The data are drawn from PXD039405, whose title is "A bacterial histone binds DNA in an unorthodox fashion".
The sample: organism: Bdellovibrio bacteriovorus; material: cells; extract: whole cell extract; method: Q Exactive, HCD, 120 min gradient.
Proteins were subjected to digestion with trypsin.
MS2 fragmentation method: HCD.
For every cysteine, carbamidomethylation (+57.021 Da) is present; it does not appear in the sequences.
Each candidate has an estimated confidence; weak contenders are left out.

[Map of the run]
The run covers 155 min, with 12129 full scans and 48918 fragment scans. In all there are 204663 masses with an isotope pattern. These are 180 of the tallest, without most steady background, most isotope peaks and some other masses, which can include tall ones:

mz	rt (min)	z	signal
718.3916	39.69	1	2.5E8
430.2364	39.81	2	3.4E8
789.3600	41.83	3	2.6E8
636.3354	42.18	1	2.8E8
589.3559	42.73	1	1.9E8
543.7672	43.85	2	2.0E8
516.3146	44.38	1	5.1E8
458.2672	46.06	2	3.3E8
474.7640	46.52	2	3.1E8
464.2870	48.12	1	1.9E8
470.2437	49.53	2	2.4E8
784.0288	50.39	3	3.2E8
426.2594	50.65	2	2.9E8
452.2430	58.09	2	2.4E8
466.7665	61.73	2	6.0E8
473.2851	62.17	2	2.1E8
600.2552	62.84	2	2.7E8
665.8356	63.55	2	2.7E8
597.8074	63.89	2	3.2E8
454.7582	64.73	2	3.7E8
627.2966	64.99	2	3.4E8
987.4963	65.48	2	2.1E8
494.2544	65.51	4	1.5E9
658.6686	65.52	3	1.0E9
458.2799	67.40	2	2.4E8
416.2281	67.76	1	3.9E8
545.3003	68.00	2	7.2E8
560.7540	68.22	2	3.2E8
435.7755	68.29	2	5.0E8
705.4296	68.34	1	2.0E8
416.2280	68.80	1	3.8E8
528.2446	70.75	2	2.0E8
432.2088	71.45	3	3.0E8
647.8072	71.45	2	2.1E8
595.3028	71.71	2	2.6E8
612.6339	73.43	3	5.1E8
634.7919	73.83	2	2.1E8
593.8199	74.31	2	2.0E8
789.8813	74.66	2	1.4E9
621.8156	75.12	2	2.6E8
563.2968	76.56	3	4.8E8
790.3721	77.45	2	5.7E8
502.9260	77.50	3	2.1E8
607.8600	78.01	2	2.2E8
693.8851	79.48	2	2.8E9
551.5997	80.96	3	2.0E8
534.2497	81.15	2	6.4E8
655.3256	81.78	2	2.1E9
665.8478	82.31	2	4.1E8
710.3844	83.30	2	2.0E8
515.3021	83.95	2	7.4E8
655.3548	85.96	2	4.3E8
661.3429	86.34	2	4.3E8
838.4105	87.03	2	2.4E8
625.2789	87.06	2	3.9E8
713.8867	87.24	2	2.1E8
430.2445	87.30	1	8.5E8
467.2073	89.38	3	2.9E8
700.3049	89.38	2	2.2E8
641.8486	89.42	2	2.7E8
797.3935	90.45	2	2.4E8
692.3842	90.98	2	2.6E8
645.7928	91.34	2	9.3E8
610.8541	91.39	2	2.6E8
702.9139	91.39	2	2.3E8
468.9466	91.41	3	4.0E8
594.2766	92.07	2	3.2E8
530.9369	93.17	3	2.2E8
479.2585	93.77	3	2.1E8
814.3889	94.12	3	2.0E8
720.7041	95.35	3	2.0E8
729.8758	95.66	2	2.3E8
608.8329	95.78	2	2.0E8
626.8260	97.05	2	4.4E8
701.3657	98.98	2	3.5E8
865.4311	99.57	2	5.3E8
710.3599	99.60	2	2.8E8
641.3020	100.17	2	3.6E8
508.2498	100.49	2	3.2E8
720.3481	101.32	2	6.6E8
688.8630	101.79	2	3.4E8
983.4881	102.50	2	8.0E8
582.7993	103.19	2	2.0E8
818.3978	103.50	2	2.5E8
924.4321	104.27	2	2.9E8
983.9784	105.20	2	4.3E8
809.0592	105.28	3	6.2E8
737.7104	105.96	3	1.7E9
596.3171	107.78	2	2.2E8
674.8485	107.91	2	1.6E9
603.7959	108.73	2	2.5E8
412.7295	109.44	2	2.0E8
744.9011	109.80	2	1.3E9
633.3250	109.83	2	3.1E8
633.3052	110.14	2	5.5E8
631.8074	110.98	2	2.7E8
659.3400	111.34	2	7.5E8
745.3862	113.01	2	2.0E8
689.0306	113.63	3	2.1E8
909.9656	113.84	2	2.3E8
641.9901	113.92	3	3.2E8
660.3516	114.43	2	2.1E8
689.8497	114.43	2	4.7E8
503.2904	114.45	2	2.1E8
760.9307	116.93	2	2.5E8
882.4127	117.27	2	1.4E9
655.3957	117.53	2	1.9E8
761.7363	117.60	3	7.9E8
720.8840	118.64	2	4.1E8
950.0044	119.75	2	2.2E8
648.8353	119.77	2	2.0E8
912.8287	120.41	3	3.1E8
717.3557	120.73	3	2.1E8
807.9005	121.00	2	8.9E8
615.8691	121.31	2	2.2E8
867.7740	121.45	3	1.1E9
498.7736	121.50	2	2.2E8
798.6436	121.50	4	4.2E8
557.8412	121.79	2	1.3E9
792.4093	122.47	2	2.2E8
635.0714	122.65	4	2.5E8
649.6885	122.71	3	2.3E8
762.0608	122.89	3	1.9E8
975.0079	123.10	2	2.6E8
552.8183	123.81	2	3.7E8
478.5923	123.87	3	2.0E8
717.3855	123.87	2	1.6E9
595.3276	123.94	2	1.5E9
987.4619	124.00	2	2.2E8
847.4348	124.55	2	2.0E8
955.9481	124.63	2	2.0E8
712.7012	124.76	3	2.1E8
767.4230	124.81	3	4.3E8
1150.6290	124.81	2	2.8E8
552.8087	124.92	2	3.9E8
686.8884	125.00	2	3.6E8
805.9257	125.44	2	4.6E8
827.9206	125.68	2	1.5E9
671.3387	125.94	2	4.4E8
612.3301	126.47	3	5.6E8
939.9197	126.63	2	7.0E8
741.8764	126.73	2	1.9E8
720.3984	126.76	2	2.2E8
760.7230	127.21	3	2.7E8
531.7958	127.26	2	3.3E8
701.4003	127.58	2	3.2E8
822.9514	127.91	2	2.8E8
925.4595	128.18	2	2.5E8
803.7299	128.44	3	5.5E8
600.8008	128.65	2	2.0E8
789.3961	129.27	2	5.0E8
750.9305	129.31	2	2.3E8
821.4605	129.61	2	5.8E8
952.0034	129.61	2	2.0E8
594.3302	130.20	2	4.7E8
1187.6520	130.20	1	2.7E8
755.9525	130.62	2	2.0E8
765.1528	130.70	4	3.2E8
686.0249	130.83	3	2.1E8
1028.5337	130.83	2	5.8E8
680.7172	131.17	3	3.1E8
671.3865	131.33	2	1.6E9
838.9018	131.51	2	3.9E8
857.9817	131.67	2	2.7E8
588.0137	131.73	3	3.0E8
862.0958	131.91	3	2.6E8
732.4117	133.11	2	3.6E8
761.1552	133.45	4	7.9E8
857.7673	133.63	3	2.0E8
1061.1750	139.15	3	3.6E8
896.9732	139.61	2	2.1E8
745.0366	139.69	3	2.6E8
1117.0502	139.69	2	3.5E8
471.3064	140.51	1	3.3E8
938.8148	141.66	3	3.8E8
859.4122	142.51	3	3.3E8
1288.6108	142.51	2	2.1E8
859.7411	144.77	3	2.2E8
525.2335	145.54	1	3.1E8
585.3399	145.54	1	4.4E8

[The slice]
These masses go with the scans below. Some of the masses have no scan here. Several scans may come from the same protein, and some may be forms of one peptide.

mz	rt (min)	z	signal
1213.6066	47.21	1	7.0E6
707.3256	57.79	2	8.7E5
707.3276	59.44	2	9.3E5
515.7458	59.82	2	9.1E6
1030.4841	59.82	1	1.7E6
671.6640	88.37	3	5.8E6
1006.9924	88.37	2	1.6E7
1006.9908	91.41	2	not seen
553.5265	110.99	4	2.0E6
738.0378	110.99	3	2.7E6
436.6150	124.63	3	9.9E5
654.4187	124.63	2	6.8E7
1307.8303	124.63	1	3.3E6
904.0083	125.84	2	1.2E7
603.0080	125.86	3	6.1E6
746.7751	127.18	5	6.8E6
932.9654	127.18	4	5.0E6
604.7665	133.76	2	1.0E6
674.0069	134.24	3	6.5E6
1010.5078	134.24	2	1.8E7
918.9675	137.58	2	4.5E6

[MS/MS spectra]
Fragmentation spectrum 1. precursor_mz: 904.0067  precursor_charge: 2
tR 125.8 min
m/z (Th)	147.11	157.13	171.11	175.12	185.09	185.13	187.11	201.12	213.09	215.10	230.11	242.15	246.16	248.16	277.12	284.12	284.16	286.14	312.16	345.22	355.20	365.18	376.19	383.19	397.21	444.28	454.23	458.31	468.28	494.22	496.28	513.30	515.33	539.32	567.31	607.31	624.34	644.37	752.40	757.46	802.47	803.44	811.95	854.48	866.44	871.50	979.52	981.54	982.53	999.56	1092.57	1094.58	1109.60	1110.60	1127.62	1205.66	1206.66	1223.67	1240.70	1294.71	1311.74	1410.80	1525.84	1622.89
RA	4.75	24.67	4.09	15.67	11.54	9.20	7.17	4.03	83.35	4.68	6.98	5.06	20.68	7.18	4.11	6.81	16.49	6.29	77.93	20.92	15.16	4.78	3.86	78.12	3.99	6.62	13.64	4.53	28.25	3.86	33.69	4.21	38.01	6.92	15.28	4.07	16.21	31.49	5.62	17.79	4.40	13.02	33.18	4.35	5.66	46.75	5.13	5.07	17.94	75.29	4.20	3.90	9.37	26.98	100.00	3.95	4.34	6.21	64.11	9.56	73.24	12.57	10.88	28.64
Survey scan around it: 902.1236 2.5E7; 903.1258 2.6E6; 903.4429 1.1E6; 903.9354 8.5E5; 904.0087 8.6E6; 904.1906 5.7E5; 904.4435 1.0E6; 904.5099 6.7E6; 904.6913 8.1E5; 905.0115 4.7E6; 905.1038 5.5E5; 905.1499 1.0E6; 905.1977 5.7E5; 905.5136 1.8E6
Plausible peptides:
#1 AIPDVALQQNIEGLVAR | 0.99
Source protein: FHA domain-containing protein (Bd0472, Q6MQJ4)
Assigned peaks:
175.12,y1
246.16,y2
345.22,y3
458.31,y4
515.33,y5
644.37,y6
757.46,y7
871.50,y8
999.56,y9
1127.62,y10
1240.70,y11
1311.74,y12
1410.80,y13
1525.84,y14
1622.89,y15
811.95,y15(2+)
185.13,b2
397.21,b4
496.28,b5
567.31,b6
854.48,y8-17
981.54,y9-18
982.53,y9-17
1109.60,y10-18
1110.60,y10-17
1223.67,y11-17
1294.71,y12-17
803.44,y15-17(2+)
157.13,a2
468.28,a5
539.32,a6
171.11,internal VA
185.09,internal PD-28
187.11,internal DV-28
213.09,internal PD
215.10,internal DV
242.15,internal LQ
286.14,internal DVA
312.16,internal PDV
383.19,internal PDVA
624.34,internal PDVALQ

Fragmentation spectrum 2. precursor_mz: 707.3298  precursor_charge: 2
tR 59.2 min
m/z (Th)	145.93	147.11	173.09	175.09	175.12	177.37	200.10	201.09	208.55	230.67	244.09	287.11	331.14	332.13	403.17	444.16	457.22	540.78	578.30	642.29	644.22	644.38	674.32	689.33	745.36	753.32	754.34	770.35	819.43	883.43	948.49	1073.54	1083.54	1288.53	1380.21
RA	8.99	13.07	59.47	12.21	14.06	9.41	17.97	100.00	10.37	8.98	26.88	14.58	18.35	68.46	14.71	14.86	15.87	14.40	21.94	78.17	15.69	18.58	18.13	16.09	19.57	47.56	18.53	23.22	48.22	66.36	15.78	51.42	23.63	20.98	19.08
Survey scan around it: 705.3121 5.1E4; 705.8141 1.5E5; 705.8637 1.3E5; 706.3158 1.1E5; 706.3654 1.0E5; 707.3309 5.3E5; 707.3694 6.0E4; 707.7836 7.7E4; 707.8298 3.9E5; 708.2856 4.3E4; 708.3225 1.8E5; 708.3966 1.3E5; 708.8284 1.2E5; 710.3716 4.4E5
Plausible peptides:
#1 AEMAQLQGQM(ox)YK | 0.50
#2 AEMAQIQGQM(ox)YK | 0.50
I/L variants: identical fragment masses.
Source protein: FHA domain-containing protein (Bd0472, Q6MQJ4)
Assigned peaks for the first candidate:
147.11,y1
457.22,y3
642.29,y5
770.35,y6
883.43,y7
201.09,b2
332.13,b3
403.17,b4
578.30,y5-64
753.32,y6-17
819.43,y7-64
173.09,a2
200.10,internal AQ
331.14,internal MAQ

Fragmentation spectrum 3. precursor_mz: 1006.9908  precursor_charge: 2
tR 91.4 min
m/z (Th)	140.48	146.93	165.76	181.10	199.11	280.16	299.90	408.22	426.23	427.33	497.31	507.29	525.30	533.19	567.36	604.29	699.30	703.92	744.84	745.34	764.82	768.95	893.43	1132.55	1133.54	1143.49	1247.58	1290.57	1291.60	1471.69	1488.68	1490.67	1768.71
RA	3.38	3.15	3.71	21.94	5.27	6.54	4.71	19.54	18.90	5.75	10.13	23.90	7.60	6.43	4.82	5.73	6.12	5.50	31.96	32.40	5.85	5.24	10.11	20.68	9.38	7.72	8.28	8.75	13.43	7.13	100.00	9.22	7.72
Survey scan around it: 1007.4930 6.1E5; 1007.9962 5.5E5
Plausible peptides:
#1 AGVPTVPGSDGGVESVEEAQK | 0.90
Source protein: Pyruvate carboxylase (Bd3861, Q6MGR3)
Assigned peaks:
604.29,y5
1132.55,y11
1247.58,y12
1488.68,y15
744.84,y15(2+)
893.43,y18(2+)
426.23,b5
525.30,b6
408.22,b5-18
507.29,b6-18
497.31,a6
181.10,internal PT-18
199.11,internal PT
745.34,y15(2+) M+1

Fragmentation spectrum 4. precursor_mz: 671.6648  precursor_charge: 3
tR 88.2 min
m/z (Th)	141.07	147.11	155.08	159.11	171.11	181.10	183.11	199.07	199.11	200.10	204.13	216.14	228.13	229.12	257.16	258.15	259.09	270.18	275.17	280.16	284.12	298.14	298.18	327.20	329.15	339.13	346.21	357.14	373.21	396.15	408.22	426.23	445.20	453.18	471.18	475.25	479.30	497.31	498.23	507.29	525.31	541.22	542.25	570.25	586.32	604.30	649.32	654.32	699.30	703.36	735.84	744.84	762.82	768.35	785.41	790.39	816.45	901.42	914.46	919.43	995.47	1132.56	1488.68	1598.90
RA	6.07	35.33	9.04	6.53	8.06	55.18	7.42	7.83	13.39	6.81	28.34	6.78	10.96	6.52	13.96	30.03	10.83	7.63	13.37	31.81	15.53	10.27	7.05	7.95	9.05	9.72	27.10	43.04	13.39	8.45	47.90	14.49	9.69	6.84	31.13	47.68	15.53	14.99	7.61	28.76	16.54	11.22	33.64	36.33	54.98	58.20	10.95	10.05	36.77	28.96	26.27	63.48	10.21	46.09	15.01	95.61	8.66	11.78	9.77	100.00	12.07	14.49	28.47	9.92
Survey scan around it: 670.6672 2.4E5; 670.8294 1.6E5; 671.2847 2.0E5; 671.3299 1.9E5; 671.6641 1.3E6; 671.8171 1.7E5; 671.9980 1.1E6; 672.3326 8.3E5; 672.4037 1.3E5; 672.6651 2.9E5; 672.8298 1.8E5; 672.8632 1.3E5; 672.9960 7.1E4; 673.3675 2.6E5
Same neutral mass as scan 3, at another charge, but 3 min earlier. Shared peaks include that scan's b5, b6, y5, y15 and y15(2+).
Plausible peptides:
#1 AGVPTVPGSDGGVESVEEAQK | 0.99
Source protein: Pyruvate carboxylase (Bd3861, Q6MGR3)
Assigned peaks:
147.11,y1
275.17,y2
346.21,y3
475.25,y4
604.30,y5
703.36,y6
790.39,y7
919.43,y8
1488.68,y15
744.84,y15(2+)
228.13,b3
426.23,b5
525.31,b6
995.47,b12
257.16,y2-18
258.15,y2-17
901.42,y8-18
735.84,y15-18(2+)
408.22,b5-18
507.29,b6-18
497.31,a6
155.08,internal PG
171.11,internal PT-28
181.10,internal PT-18
199.11,internal PT
200.10,internal AQ
229.12,internal VE
259.09,internal EE
280.16,internal VPT-18
298.18,internal VPT
329.15,internal EAQ
357.14,internal PGSD
445.20,internal ESVE
471.18,internal PGSDGG

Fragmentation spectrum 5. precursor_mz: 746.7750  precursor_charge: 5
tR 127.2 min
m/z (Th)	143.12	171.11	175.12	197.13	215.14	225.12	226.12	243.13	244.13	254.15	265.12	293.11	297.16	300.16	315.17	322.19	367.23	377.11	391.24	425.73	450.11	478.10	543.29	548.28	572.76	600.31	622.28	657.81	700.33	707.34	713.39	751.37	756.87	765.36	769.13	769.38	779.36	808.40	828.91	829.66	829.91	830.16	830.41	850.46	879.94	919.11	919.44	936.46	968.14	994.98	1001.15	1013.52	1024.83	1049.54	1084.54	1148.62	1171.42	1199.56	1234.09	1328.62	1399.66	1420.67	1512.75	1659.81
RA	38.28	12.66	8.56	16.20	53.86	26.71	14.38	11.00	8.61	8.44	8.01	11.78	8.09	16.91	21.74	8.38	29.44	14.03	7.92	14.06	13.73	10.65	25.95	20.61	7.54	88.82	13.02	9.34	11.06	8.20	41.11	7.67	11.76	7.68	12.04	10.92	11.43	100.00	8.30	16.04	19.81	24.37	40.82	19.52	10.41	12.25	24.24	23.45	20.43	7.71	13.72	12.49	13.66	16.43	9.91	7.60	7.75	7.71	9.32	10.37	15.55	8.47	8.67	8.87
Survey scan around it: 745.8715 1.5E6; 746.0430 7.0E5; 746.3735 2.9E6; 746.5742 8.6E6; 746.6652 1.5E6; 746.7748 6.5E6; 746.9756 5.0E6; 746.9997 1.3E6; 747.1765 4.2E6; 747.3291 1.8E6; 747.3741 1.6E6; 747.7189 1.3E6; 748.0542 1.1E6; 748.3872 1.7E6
Plausible peptides:
#1 ELGIGSVAVFSDADRDSLHVFLADEAYHIGPSPSR picked at isotope +2 | 0.99
Source protein: Pyruvate carboxylase (Bd3861, Q6MGR3)
Assigned peaks:
175.12,y1
543.29,y5
600.31,y6
713.39,y7
850.46,y8
425.73,y8(2+)
1013.52,y9
1084.54,y10
1328.62,y12
1399.66,y13
700.33,y13(2+)
1512.75,y14
756.87,y14(2+)
1659.81,y15
830.41,y15(2+)
879.94,y16(2+)
919.11,y25(3+)
1001.15,y27(3+)
1024.83,y28(3+)
243.13,b2
300.16,b3
225.12,b2-18
215.14,a2
143.12,internal LG-28
171.11,internal LG
226.12,internal GSV-18
244.13,internal GSV
315.17,internal GIGS

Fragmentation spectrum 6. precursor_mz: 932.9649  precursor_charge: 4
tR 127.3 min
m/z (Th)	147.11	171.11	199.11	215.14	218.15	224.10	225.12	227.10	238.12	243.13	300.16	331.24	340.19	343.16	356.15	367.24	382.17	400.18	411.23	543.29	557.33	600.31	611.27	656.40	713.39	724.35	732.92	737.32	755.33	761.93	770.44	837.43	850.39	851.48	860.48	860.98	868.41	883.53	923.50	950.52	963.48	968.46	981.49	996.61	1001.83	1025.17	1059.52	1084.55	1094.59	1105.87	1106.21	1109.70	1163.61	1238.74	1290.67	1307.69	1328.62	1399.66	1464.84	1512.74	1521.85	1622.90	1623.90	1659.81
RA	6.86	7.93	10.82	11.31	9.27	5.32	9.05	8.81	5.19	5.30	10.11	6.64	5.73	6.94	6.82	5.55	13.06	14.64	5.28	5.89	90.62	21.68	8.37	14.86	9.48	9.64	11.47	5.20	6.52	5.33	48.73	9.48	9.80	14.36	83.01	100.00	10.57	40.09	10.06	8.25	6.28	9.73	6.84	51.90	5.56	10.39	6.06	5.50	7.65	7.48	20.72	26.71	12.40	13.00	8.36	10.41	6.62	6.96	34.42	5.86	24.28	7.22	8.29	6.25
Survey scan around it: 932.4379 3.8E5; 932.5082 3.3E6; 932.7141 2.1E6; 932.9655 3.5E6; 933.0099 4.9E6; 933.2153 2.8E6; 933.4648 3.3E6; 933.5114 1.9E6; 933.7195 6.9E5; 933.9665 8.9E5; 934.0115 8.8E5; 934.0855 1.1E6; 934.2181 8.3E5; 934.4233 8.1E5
Plausible peptides:
#1 ELGIGSVAVFSDADRDSLHVFLADEAYHIGPSPSR picked at isotope +1 | 0.90
Source protein: Pyruvate carboxylase (Bd3861, Q6MGR3)
Assigned peaks:
543.29,y5
600.31,y6
713.39,y7
1084.55,y10
1328.62,y12
1399.66,y13
1512.74,y14
1659.81,y15
1105.87,y31(3+)
243.13,b2
300.16,b3
225.12,b2-18
215.14,a2
1106.21,y31(3+) M+1

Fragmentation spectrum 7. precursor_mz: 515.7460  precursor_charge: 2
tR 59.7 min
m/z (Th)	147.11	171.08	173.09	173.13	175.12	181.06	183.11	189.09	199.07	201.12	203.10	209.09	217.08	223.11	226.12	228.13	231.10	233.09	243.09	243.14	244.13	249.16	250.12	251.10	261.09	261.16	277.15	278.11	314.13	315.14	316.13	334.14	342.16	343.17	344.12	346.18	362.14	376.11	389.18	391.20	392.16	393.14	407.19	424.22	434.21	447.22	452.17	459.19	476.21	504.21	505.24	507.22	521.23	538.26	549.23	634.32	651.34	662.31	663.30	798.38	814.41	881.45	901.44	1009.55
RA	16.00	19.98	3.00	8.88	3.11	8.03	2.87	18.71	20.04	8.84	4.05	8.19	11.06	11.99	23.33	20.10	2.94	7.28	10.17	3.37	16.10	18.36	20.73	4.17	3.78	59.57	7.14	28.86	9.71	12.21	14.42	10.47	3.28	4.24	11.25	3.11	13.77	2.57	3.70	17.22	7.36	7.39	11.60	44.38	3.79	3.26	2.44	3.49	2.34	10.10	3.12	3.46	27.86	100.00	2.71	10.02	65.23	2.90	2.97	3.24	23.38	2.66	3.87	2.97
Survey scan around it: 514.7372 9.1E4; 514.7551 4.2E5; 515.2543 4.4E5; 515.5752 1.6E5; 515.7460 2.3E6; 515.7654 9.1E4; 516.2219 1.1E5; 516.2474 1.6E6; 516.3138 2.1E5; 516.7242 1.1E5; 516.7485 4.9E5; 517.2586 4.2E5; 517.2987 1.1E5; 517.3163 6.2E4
Plausible peptides:
#1 ESYLNYNK | 0.99
Source protein: Pyruvate carboxylase (Bd3861, Q6MGR3)
Assigned peaks:
147.11,y1
261.16,y2
424.22,y3
538.26,y4
651.34,y5
814.41,y6
901.44,y7
217.08,b2
243.14,y2-18
244.13,y2-17
407.19,y3-17
521.23,y4-17
634.32,y5-17
199.07,b2-18
362.14,b3-18
189.09,a2
223.11,internal SY-28
228.13,internal LN
233.09,internal SY-18
249.16,internal YL-28
250.12,internal NY-28
251.10,internal SY
277.15,internal YL
278.11,internal NY
391.20,internal YLN
392.16,internal NYN
505.24,internal LNYN

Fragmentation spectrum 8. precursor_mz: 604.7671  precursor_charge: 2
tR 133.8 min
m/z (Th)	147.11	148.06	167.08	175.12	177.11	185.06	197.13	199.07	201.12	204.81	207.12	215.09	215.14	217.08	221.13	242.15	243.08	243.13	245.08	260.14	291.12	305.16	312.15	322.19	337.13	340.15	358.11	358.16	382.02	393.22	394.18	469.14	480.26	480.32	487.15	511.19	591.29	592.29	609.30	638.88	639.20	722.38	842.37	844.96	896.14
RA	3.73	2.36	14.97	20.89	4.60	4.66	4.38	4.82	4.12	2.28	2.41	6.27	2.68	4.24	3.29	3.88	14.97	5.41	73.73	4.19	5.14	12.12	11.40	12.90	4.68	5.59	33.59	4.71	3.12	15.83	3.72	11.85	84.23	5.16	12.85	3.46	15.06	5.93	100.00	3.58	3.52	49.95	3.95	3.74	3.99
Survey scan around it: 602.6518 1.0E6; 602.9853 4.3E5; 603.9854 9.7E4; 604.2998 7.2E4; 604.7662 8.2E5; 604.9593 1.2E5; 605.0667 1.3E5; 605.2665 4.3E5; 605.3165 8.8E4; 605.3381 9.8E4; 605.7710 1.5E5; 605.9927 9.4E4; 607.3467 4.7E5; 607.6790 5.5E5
Plausible peptides:
#1 (pyro)-QMDELESAFR | 0.99
Source protein: Pyruvate carboxylase (Bd3861, Q6MGR3)
Assigned peaks:
175.12,y1
322.19,y2
393.22,y3
480.26,y4
609.30,y5
722.38,y6
243.08,b2
358.11,b3
487.15,b4
305.16,y2-17
591.29,y5-18
469.14,b4-18
215.09,a2
199.07,internal ES-18
215.14,internal EL-28
217.08,internal ES
243.13,internal EL
245.08,internal DE
340.15,internal DEL-18
358.16,internal DEL

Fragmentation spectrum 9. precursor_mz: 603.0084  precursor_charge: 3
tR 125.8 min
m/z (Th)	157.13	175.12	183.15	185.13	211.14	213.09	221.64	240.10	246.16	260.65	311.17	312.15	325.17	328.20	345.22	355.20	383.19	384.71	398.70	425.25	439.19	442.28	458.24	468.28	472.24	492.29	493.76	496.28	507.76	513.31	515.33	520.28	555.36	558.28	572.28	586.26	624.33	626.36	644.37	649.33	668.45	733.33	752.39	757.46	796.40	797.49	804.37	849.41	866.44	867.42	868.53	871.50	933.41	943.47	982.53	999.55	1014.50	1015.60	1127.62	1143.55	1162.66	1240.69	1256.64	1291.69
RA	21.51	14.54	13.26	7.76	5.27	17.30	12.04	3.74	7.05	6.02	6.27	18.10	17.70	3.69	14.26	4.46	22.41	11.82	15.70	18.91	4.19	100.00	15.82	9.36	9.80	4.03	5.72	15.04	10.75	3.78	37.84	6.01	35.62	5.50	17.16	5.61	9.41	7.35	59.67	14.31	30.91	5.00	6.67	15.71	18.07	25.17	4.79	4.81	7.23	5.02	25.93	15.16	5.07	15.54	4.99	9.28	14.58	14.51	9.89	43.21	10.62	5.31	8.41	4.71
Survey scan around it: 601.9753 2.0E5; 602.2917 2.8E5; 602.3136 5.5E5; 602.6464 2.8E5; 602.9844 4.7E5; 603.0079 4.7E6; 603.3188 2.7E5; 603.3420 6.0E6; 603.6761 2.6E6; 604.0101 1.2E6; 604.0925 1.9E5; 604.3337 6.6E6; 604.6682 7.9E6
Same neutral mass as scan 1, at another charge and at about the same time. The peaks in common include that scan's y3, y5, y6, y7, y8, y9, y10 and y11.
Plausible peptides:
#1 AIPDVALQQNIEGLVAR | 0.99
Source protein: FHA domain-containing protein (Bd0472, Q6MQJ4)
Assigned peaks:
175.12,y1
246.16,y2
345.22,y3
515.33,y5
644.37,y6
757.46,y7
871.50,y8
999.55,y9
1127.62,y10
1240.69,y11
185.13,b2
496.28,b5
328.20,y3-17
626.36,y6-18
982.53,y9-17
157.13,a2
468.28,a5
312.15,internal PDV
383.19,internal PDVA
624.33,internal PDVALQ

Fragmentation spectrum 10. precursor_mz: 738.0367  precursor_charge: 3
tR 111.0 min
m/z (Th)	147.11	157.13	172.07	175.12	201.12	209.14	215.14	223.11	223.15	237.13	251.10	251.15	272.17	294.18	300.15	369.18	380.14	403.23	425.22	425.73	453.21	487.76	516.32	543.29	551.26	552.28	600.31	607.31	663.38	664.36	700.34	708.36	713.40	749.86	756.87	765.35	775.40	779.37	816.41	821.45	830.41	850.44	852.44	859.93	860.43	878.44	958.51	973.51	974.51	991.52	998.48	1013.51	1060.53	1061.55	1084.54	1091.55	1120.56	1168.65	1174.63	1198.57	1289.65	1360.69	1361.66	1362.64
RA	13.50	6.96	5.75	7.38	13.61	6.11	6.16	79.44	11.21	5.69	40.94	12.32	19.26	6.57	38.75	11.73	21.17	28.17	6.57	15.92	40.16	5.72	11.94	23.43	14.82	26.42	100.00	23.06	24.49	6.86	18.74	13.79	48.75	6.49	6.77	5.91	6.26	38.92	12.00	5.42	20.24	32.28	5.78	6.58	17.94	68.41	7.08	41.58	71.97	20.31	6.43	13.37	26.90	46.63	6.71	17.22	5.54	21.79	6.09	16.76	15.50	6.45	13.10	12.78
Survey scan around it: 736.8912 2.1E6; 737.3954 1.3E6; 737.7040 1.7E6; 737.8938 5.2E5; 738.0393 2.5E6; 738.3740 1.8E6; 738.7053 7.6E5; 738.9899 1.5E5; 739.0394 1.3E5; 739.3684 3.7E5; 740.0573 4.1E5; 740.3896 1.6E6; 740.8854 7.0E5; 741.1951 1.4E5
Plausible peptides:
#1 DSLHVFLADEAYHIGPSPSR picked at isotope +1 | 0.99
Source protein: Pyruvate carboxylase (Bd3861, Q6MGR3)
Assigned peaks:
175.12,y1
543.29,y5
600.31,y6
713.40,y7
850.44,y8
425.73,y8(2+)
1013.51,y9
1084.54,y10
607.31,y11(2+)
700.34,y13(2+)
756.87,y14(2+)
830.41,y15(2+)
453.21,b4
552.28,b5
998.48,b9
1198.57,b11
1361.66,b12
749.86,b13(2+)
425.22,a4
300.15,internal LAD
369.18,internal PSPS

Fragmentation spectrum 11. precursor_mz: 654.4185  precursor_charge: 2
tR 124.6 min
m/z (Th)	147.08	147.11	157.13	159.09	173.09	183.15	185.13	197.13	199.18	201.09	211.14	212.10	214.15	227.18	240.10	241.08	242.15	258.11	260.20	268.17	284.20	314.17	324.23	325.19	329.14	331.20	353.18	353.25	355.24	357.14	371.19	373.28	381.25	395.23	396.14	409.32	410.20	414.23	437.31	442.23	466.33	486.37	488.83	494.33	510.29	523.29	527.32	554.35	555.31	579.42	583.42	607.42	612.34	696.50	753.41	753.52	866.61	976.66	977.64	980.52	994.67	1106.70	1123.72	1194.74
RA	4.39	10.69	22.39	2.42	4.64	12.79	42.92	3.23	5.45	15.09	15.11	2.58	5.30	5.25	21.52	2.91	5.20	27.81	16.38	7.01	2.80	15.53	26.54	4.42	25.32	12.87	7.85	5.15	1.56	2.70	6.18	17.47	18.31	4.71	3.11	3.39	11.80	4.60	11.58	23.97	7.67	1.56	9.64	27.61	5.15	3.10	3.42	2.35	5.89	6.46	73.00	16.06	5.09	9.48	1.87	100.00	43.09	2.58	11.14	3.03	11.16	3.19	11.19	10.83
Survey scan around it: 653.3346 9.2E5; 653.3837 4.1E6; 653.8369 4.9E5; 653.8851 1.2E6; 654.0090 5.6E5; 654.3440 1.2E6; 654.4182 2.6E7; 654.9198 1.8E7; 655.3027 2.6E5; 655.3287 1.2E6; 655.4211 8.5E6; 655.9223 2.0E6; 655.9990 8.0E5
Plausible peptides:
#1 IAEQIGLPIIIK | 0.99
Source protein: Pyruvate carboxylase (Bd3861, Q6MGR3)
Assigned peaks:
147.11,y1
260.20,y2
373.28,y3
486.37,y4
583.42,y5
696.50,y6
753.52,y7
866.61,y8
994.67,y9
1123.72,y10
1194.74,y11
185.13,b2
314.17,b3
442.23,b4
555.31,b5
612.34,b6
977.64,y9-17
157.13,a2
414.23,a4
527.32,a5
173.09,internal AE-28
183.15,internal LP-28
199.18,internal II-28
201.09,internal AE
211.14,internal LP
214.15,internal QI-28
227.18,internal II
240.10,internal EQ-18
242.15,internal QI
258.11,internal EQ
268.17,internal GLP
284.20,internal IGL
324.23,internal LPI
329.14,internal AEQ
353.18,internal EQI-18
371.19,internal EQI
381.25,internal IGLP
437.31,internal LPII

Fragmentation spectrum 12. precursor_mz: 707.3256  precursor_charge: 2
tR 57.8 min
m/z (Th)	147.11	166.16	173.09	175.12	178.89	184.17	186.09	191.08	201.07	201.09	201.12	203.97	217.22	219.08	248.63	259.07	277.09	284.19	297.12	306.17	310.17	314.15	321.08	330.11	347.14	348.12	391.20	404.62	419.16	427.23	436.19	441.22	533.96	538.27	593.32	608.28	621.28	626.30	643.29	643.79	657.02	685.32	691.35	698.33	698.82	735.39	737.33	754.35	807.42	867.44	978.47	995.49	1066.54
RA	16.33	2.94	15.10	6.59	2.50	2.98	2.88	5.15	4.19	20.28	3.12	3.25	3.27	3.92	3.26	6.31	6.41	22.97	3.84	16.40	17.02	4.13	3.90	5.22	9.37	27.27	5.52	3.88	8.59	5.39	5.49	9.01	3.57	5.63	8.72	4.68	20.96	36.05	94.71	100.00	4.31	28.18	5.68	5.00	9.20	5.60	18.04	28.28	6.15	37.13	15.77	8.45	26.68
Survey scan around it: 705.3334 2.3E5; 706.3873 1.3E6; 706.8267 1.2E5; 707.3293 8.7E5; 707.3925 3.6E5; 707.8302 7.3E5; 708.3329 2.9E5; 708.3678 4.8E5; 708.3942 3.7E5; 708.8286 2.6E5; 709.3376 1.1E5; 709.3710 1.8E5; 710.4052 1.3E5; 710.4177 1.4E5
Plausible peptides:
#1 AEM(ox)AQLQGQMYK | 0.50
#2 AEM(ox)AQIQGQMYK | 0.50
I/L variants: identical fragment masses.
Source protein: FHA domain-containing protein (Bd0472, Q6MQJ4)
Assigned peaks for the first candidate:
147.11,y1
310.17,y2
441.22,y3
626.30,y5
754.35,y6
867.44,y7
995.49,y8
1066.54,y9
201.09,b2
348.12,b3
419.16,b4
737.33,y6-17
978.47,y8-17
330.11,b3-18
173.09,a2
698.33,precursor-18(2+)
698.82,precursor-17(2+)
186.09,internal QG
191.08,internal M(ox)A-28
219.08,internal M(ox)A
259.07,internal EM(ox)-18
277.09,internal EM(ox)
314.15,internal QGQ
347.14,internal M(ox)AQ
427.23,internal QLQG

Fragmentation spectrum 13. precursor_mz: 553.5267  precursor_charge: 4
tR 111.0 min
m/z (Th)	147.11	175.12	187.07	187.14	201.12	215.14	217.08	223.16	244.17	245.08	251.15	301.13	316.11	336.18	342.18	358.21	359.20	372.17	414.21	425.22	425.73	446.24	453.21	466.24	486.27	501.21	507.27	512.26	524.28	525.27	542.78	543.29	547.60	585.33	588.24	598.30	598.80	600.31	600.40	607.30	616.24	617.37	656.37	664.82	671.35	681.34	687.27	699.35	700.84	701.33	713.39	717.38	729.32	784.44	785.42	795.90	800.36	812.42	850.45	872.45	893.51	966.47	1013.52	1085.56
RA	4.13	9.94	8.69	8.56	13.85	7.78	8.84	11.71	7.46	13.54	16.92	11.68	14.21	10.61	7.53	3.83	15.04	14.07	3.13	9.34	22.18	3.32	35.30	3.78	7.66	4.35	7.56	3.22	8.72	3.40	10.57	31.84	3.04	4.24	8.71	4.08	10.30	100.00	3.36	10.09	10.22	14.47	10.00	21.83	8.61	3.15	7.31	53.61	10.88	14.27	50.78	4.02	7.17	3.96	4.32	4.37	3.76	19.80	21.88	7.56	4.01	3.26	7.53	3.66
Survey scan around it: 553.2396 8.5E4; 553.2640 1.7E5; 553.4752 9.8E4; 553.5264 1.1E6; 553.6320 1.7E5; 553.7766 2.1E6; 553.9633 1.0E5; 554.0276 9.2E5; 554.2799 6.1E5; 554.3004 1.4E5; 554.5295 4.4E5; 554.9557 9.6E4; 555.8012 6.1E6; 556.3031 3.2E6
Plausible peptides:
#1 DSLHVFLADEAYHIGPSPSR | 0.99
Source protein: Pyruvate carboxylase (Bd3861, Q6MGR3)
Assigned peaks:
175.12,y1
359.20,y3
446.24,y4
543.29,y5
600.31,y6
713.39,y7
850.45,y8
425.73,y8(2+)
1013.52,y9
507.27,y9(2+)
542.78,y10(2+)
607.30,y11(2+)
664.82,y12(2+)
453.21,b4
699.35,b6
812.42,b7
342.18,y3-17
525.27,y5-18
598.30,y11-18(2+)
681.34,b6-18
966.47,b18-18(2+)
425.22,a4
671.35,a6
784.44,a7
187.07,internal AD
201.12,internal SL
217.08,internal DE-28
223.16,internal LH-28
245.08,internal DE
251.15,internal LH
301.13,internal YH
316.11,internal ADE
372.17,internal AYH
414.21,internal YHI
501.21,internal EAYH

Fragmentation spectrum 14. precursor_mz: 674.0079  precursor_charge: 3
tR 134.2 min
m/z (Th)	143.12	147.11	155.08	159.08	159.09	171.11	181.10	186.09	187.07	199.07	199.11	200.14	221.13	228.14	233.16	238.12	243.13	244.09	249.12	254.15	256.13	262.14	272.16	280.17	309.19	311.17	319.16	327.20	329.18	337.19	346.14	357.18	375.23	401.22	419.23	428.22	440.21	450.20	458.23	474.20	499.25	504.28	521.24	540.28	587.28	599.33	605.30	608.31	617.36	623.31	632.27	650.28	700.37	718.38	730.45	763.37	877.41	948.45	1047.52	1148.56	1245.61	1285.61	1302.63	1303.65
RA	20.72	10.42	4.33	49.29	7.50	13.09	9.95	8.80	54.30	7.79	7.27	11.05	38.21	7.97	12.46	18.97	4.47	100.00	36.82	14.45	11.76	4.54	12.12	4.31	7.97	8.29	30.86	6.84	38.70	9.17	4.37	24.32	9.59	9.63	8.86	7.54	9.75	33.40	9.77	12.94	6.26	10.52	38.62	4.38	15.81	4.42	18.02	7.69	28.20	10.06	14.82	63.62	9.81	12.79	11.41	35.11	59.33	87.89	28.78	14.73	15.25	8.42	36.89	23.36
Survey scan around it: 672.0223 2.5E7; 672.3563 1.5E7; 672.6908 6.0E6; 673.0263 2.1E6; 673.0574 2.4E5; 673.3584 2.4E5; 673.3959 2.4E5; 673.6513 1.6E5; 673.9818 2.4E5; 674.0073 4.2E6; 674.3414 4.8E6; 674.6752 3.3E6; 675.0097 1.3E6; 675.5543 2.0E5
Plausible peptides:
#1 DAGITFIGPTVANIEAMGDK | 0.99
Source protein: Pyruvate carboxylase (Bd3861, Q6MGR3)
Assigned peaks:
147.11,y1
262.14,y2
319.16,y3
450.20,y4
521.24,y5
650.28,y6
763.37,y7
877.41,y8
948.45,y9
1047.52,y10
1148.56,y11
1245.61,y12
623.31,y12(2+)
1302.63,y13
187.07,b2
244.09,b3
357.18,b4
458.23,b5
605.30,b6
718.38,b7
632.27,y6-18
1285.61,y13-17
440.21,b5-18
587.28,b6-18
700.37,b7-18
159.08,a2
329.18,a4
143.12,internal GI-28
155.08,internal GP
171.11,internal GI
181.10,internal PT-18
186.09,internal AN
199.11,internal PT
200.14,internal NI-28
221.13,internal TF-28
228.14,internal NI
238.12,internal GPT-18
243.13,internal IE
249.12,internal TF
254.15,internal GIT-18
256.13,internal GPT
272.16,internal GIT
419.23,internal GITF
428.22,internal ANIE

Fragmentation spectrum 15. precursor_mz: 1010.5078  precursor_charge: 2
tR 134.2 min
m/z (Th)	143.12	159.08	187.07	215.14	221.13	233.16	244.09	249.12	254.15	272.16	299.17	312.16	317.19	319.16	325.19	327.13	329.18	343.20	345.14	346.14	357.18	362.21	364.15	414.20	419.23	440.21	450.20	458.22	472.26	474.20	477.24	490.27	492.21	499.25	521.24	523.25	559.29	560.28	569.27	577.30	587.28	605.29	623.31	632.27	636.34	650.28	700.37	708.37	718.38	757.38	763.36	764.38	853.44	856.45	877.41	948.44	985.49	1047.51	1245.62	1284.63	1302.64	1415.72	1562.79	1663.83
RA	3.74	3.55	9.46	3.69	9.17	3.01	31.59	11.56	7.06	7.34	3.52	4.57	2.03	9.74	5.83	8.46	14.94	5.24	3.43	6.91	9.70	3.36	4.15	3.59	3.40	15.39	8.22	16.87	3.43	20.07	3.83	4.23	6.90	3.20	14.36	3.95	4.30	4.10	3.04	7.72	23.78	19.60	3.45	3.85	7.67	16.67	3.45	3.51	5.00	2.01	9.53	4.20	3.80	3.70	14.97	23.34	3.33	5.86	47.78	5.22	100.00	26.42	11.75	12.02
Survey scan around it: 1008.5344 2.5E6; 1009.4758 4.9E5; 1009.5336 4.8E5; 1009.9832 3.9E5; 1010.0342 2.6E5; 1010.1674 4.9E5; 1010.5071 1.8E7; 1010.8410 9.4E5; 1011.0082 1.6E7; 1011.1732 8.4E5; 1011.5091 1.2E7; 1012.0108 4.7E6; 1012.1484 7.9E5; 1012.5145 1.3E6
The same neutral mass as scan 14, at another charge and at about the same time. Shared peaks include scan 14's y6, y7, y8, y9, y10, y12, y12(2+) and y13.
Plausible peptides:
#1 DAGITFIGPTVANIEAMGDK | 0.99
Source protein: Pyruvate carboxylase (Bd3861, Q6MGR3)
Assigned peaks:
319.16,y3
450.20,y4
521.24,y5
650.28,y6
763.36,y7
877.41,y8
948.44,y9
1047.51,y10
1245.62,y12
623.31,y12(2+)
1302.64,y13
1415.72,y14
1562.79,y15
1663.83,y16
187.07,b2
244.09,b3
357.18,b4
458.22,b5
605.29,b6
718.38,b7
632.27,y6-18
1284.63,y13-18
440.21,b5-18
587.28,b6-18
700.37,b7-18
757.38,b8-18
159.08,a2
329.18,a4
577.30,a6
215.14,internal IT
221.13,internal TF-28
249.12,internal TF
254.15,internal GIT-18
272.16,internal GIT
299.17,internal ANI
343.20,internal AGIT
362.21,internal ITF
419.23,internal GITF

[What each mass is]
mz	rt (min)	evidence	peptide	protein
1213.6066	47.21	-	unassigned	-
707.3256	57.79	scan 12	AEM(ox)AQLQGQMYK (I or L uncertain)	FHA domain-containing protein (Q6MQJ4)
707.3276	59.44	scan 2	AEMAQLQGQM(ox)YK (I or L uncertain)	FHA domain-containing protein (Q6MQJ4)
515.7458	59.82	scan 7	ESYLNYNK	Pyruvate carboxylase (Q6MGR3)
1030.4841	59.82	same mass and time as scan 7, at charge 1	ESYLNYNK	Pyruvate carboxylase (Q6MGR3)
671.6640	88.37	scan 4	AGVPTVPGSDGGVESVEEAQK	Pyruvate carboxylase (Q6MGR3)
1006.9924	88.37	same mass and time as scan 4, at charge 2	AGVPTVPGSDGGVESVEEAQK	Pyruvate carboxylase (Q6MGR3)
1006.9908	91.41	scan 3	AGVPTVPGSDGGVESVEEAQK	Pyruvate carboxylase (Q6MGR3)
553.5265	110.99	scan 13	DSLHVFLADEAYHIGPSPSR	Pyruvate carboxylase (Q6MGR3)
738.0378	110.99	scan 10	DSLHVFLADEAYHIGPSPSR picked at isotope +1	Pyruvate carboxylase (Q6MGR3)
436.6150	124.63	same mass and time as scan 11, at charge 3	IAEQIGLPIIIK	Pyruvate carboxylase (Q6MGR3)
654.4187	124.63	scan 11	IAEQIGLPIIIK	Pyruvate carboxylase (Q6MGR3)
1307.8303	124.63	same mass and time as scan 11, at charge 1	IAEQIGLPIIIK	Pyruvate carboxylase (Q6MGR3)
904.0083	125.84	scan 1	AIPDVALQQNIEGLVAR	FHA domain-containing protein (Q6MQJ4)
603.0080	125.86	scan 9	AIPDVALQQNIEGLVAR	FHA domain-containing protein (Q6MQJ4)
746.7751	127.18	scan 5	ELGIGSVAVFSDADRDSLHVFLADEAYHIGPSPSR picked at isotope +2	Pyruvate carboxylase (Q6MGR3)
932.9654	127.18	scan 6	ELGIGSVAVFSDADRDSLHVFLADEAYHIGPSPSR picked at isotope +1	Pyruvate carboxylase (Q6MGR3)
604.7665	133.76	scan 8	(pyro)-QMDELESAFR	Pyruvate carboxylase (Q6MGR3)
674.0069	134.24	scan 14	DAGITFIGPTVANIEAMGDK	Pyruvate carboxylase (Q6MGR3)
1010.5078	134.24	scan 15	DAGITFIGPTVANIEAMGDK	Pyruvate carboxylase (Q6MGR3)
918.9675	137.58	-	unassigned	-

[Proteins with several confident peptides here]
- Scans 1, 2, 9 and 12: 2 peptides of FHA domain-containing protein (Bd0472, Q6MQJ4). These scans cover residues 482-510 of its 557 residues.
- Scans 3, 4, 5, 6, 7, 8, 10, 11, 13, 14 and 15: 7 peptides of Pyruvate carboxylase (Bd3861, Q6MGR3). These scans cover residues 25-67, 99-118, 128-160 and 175-184 of its 500 residues.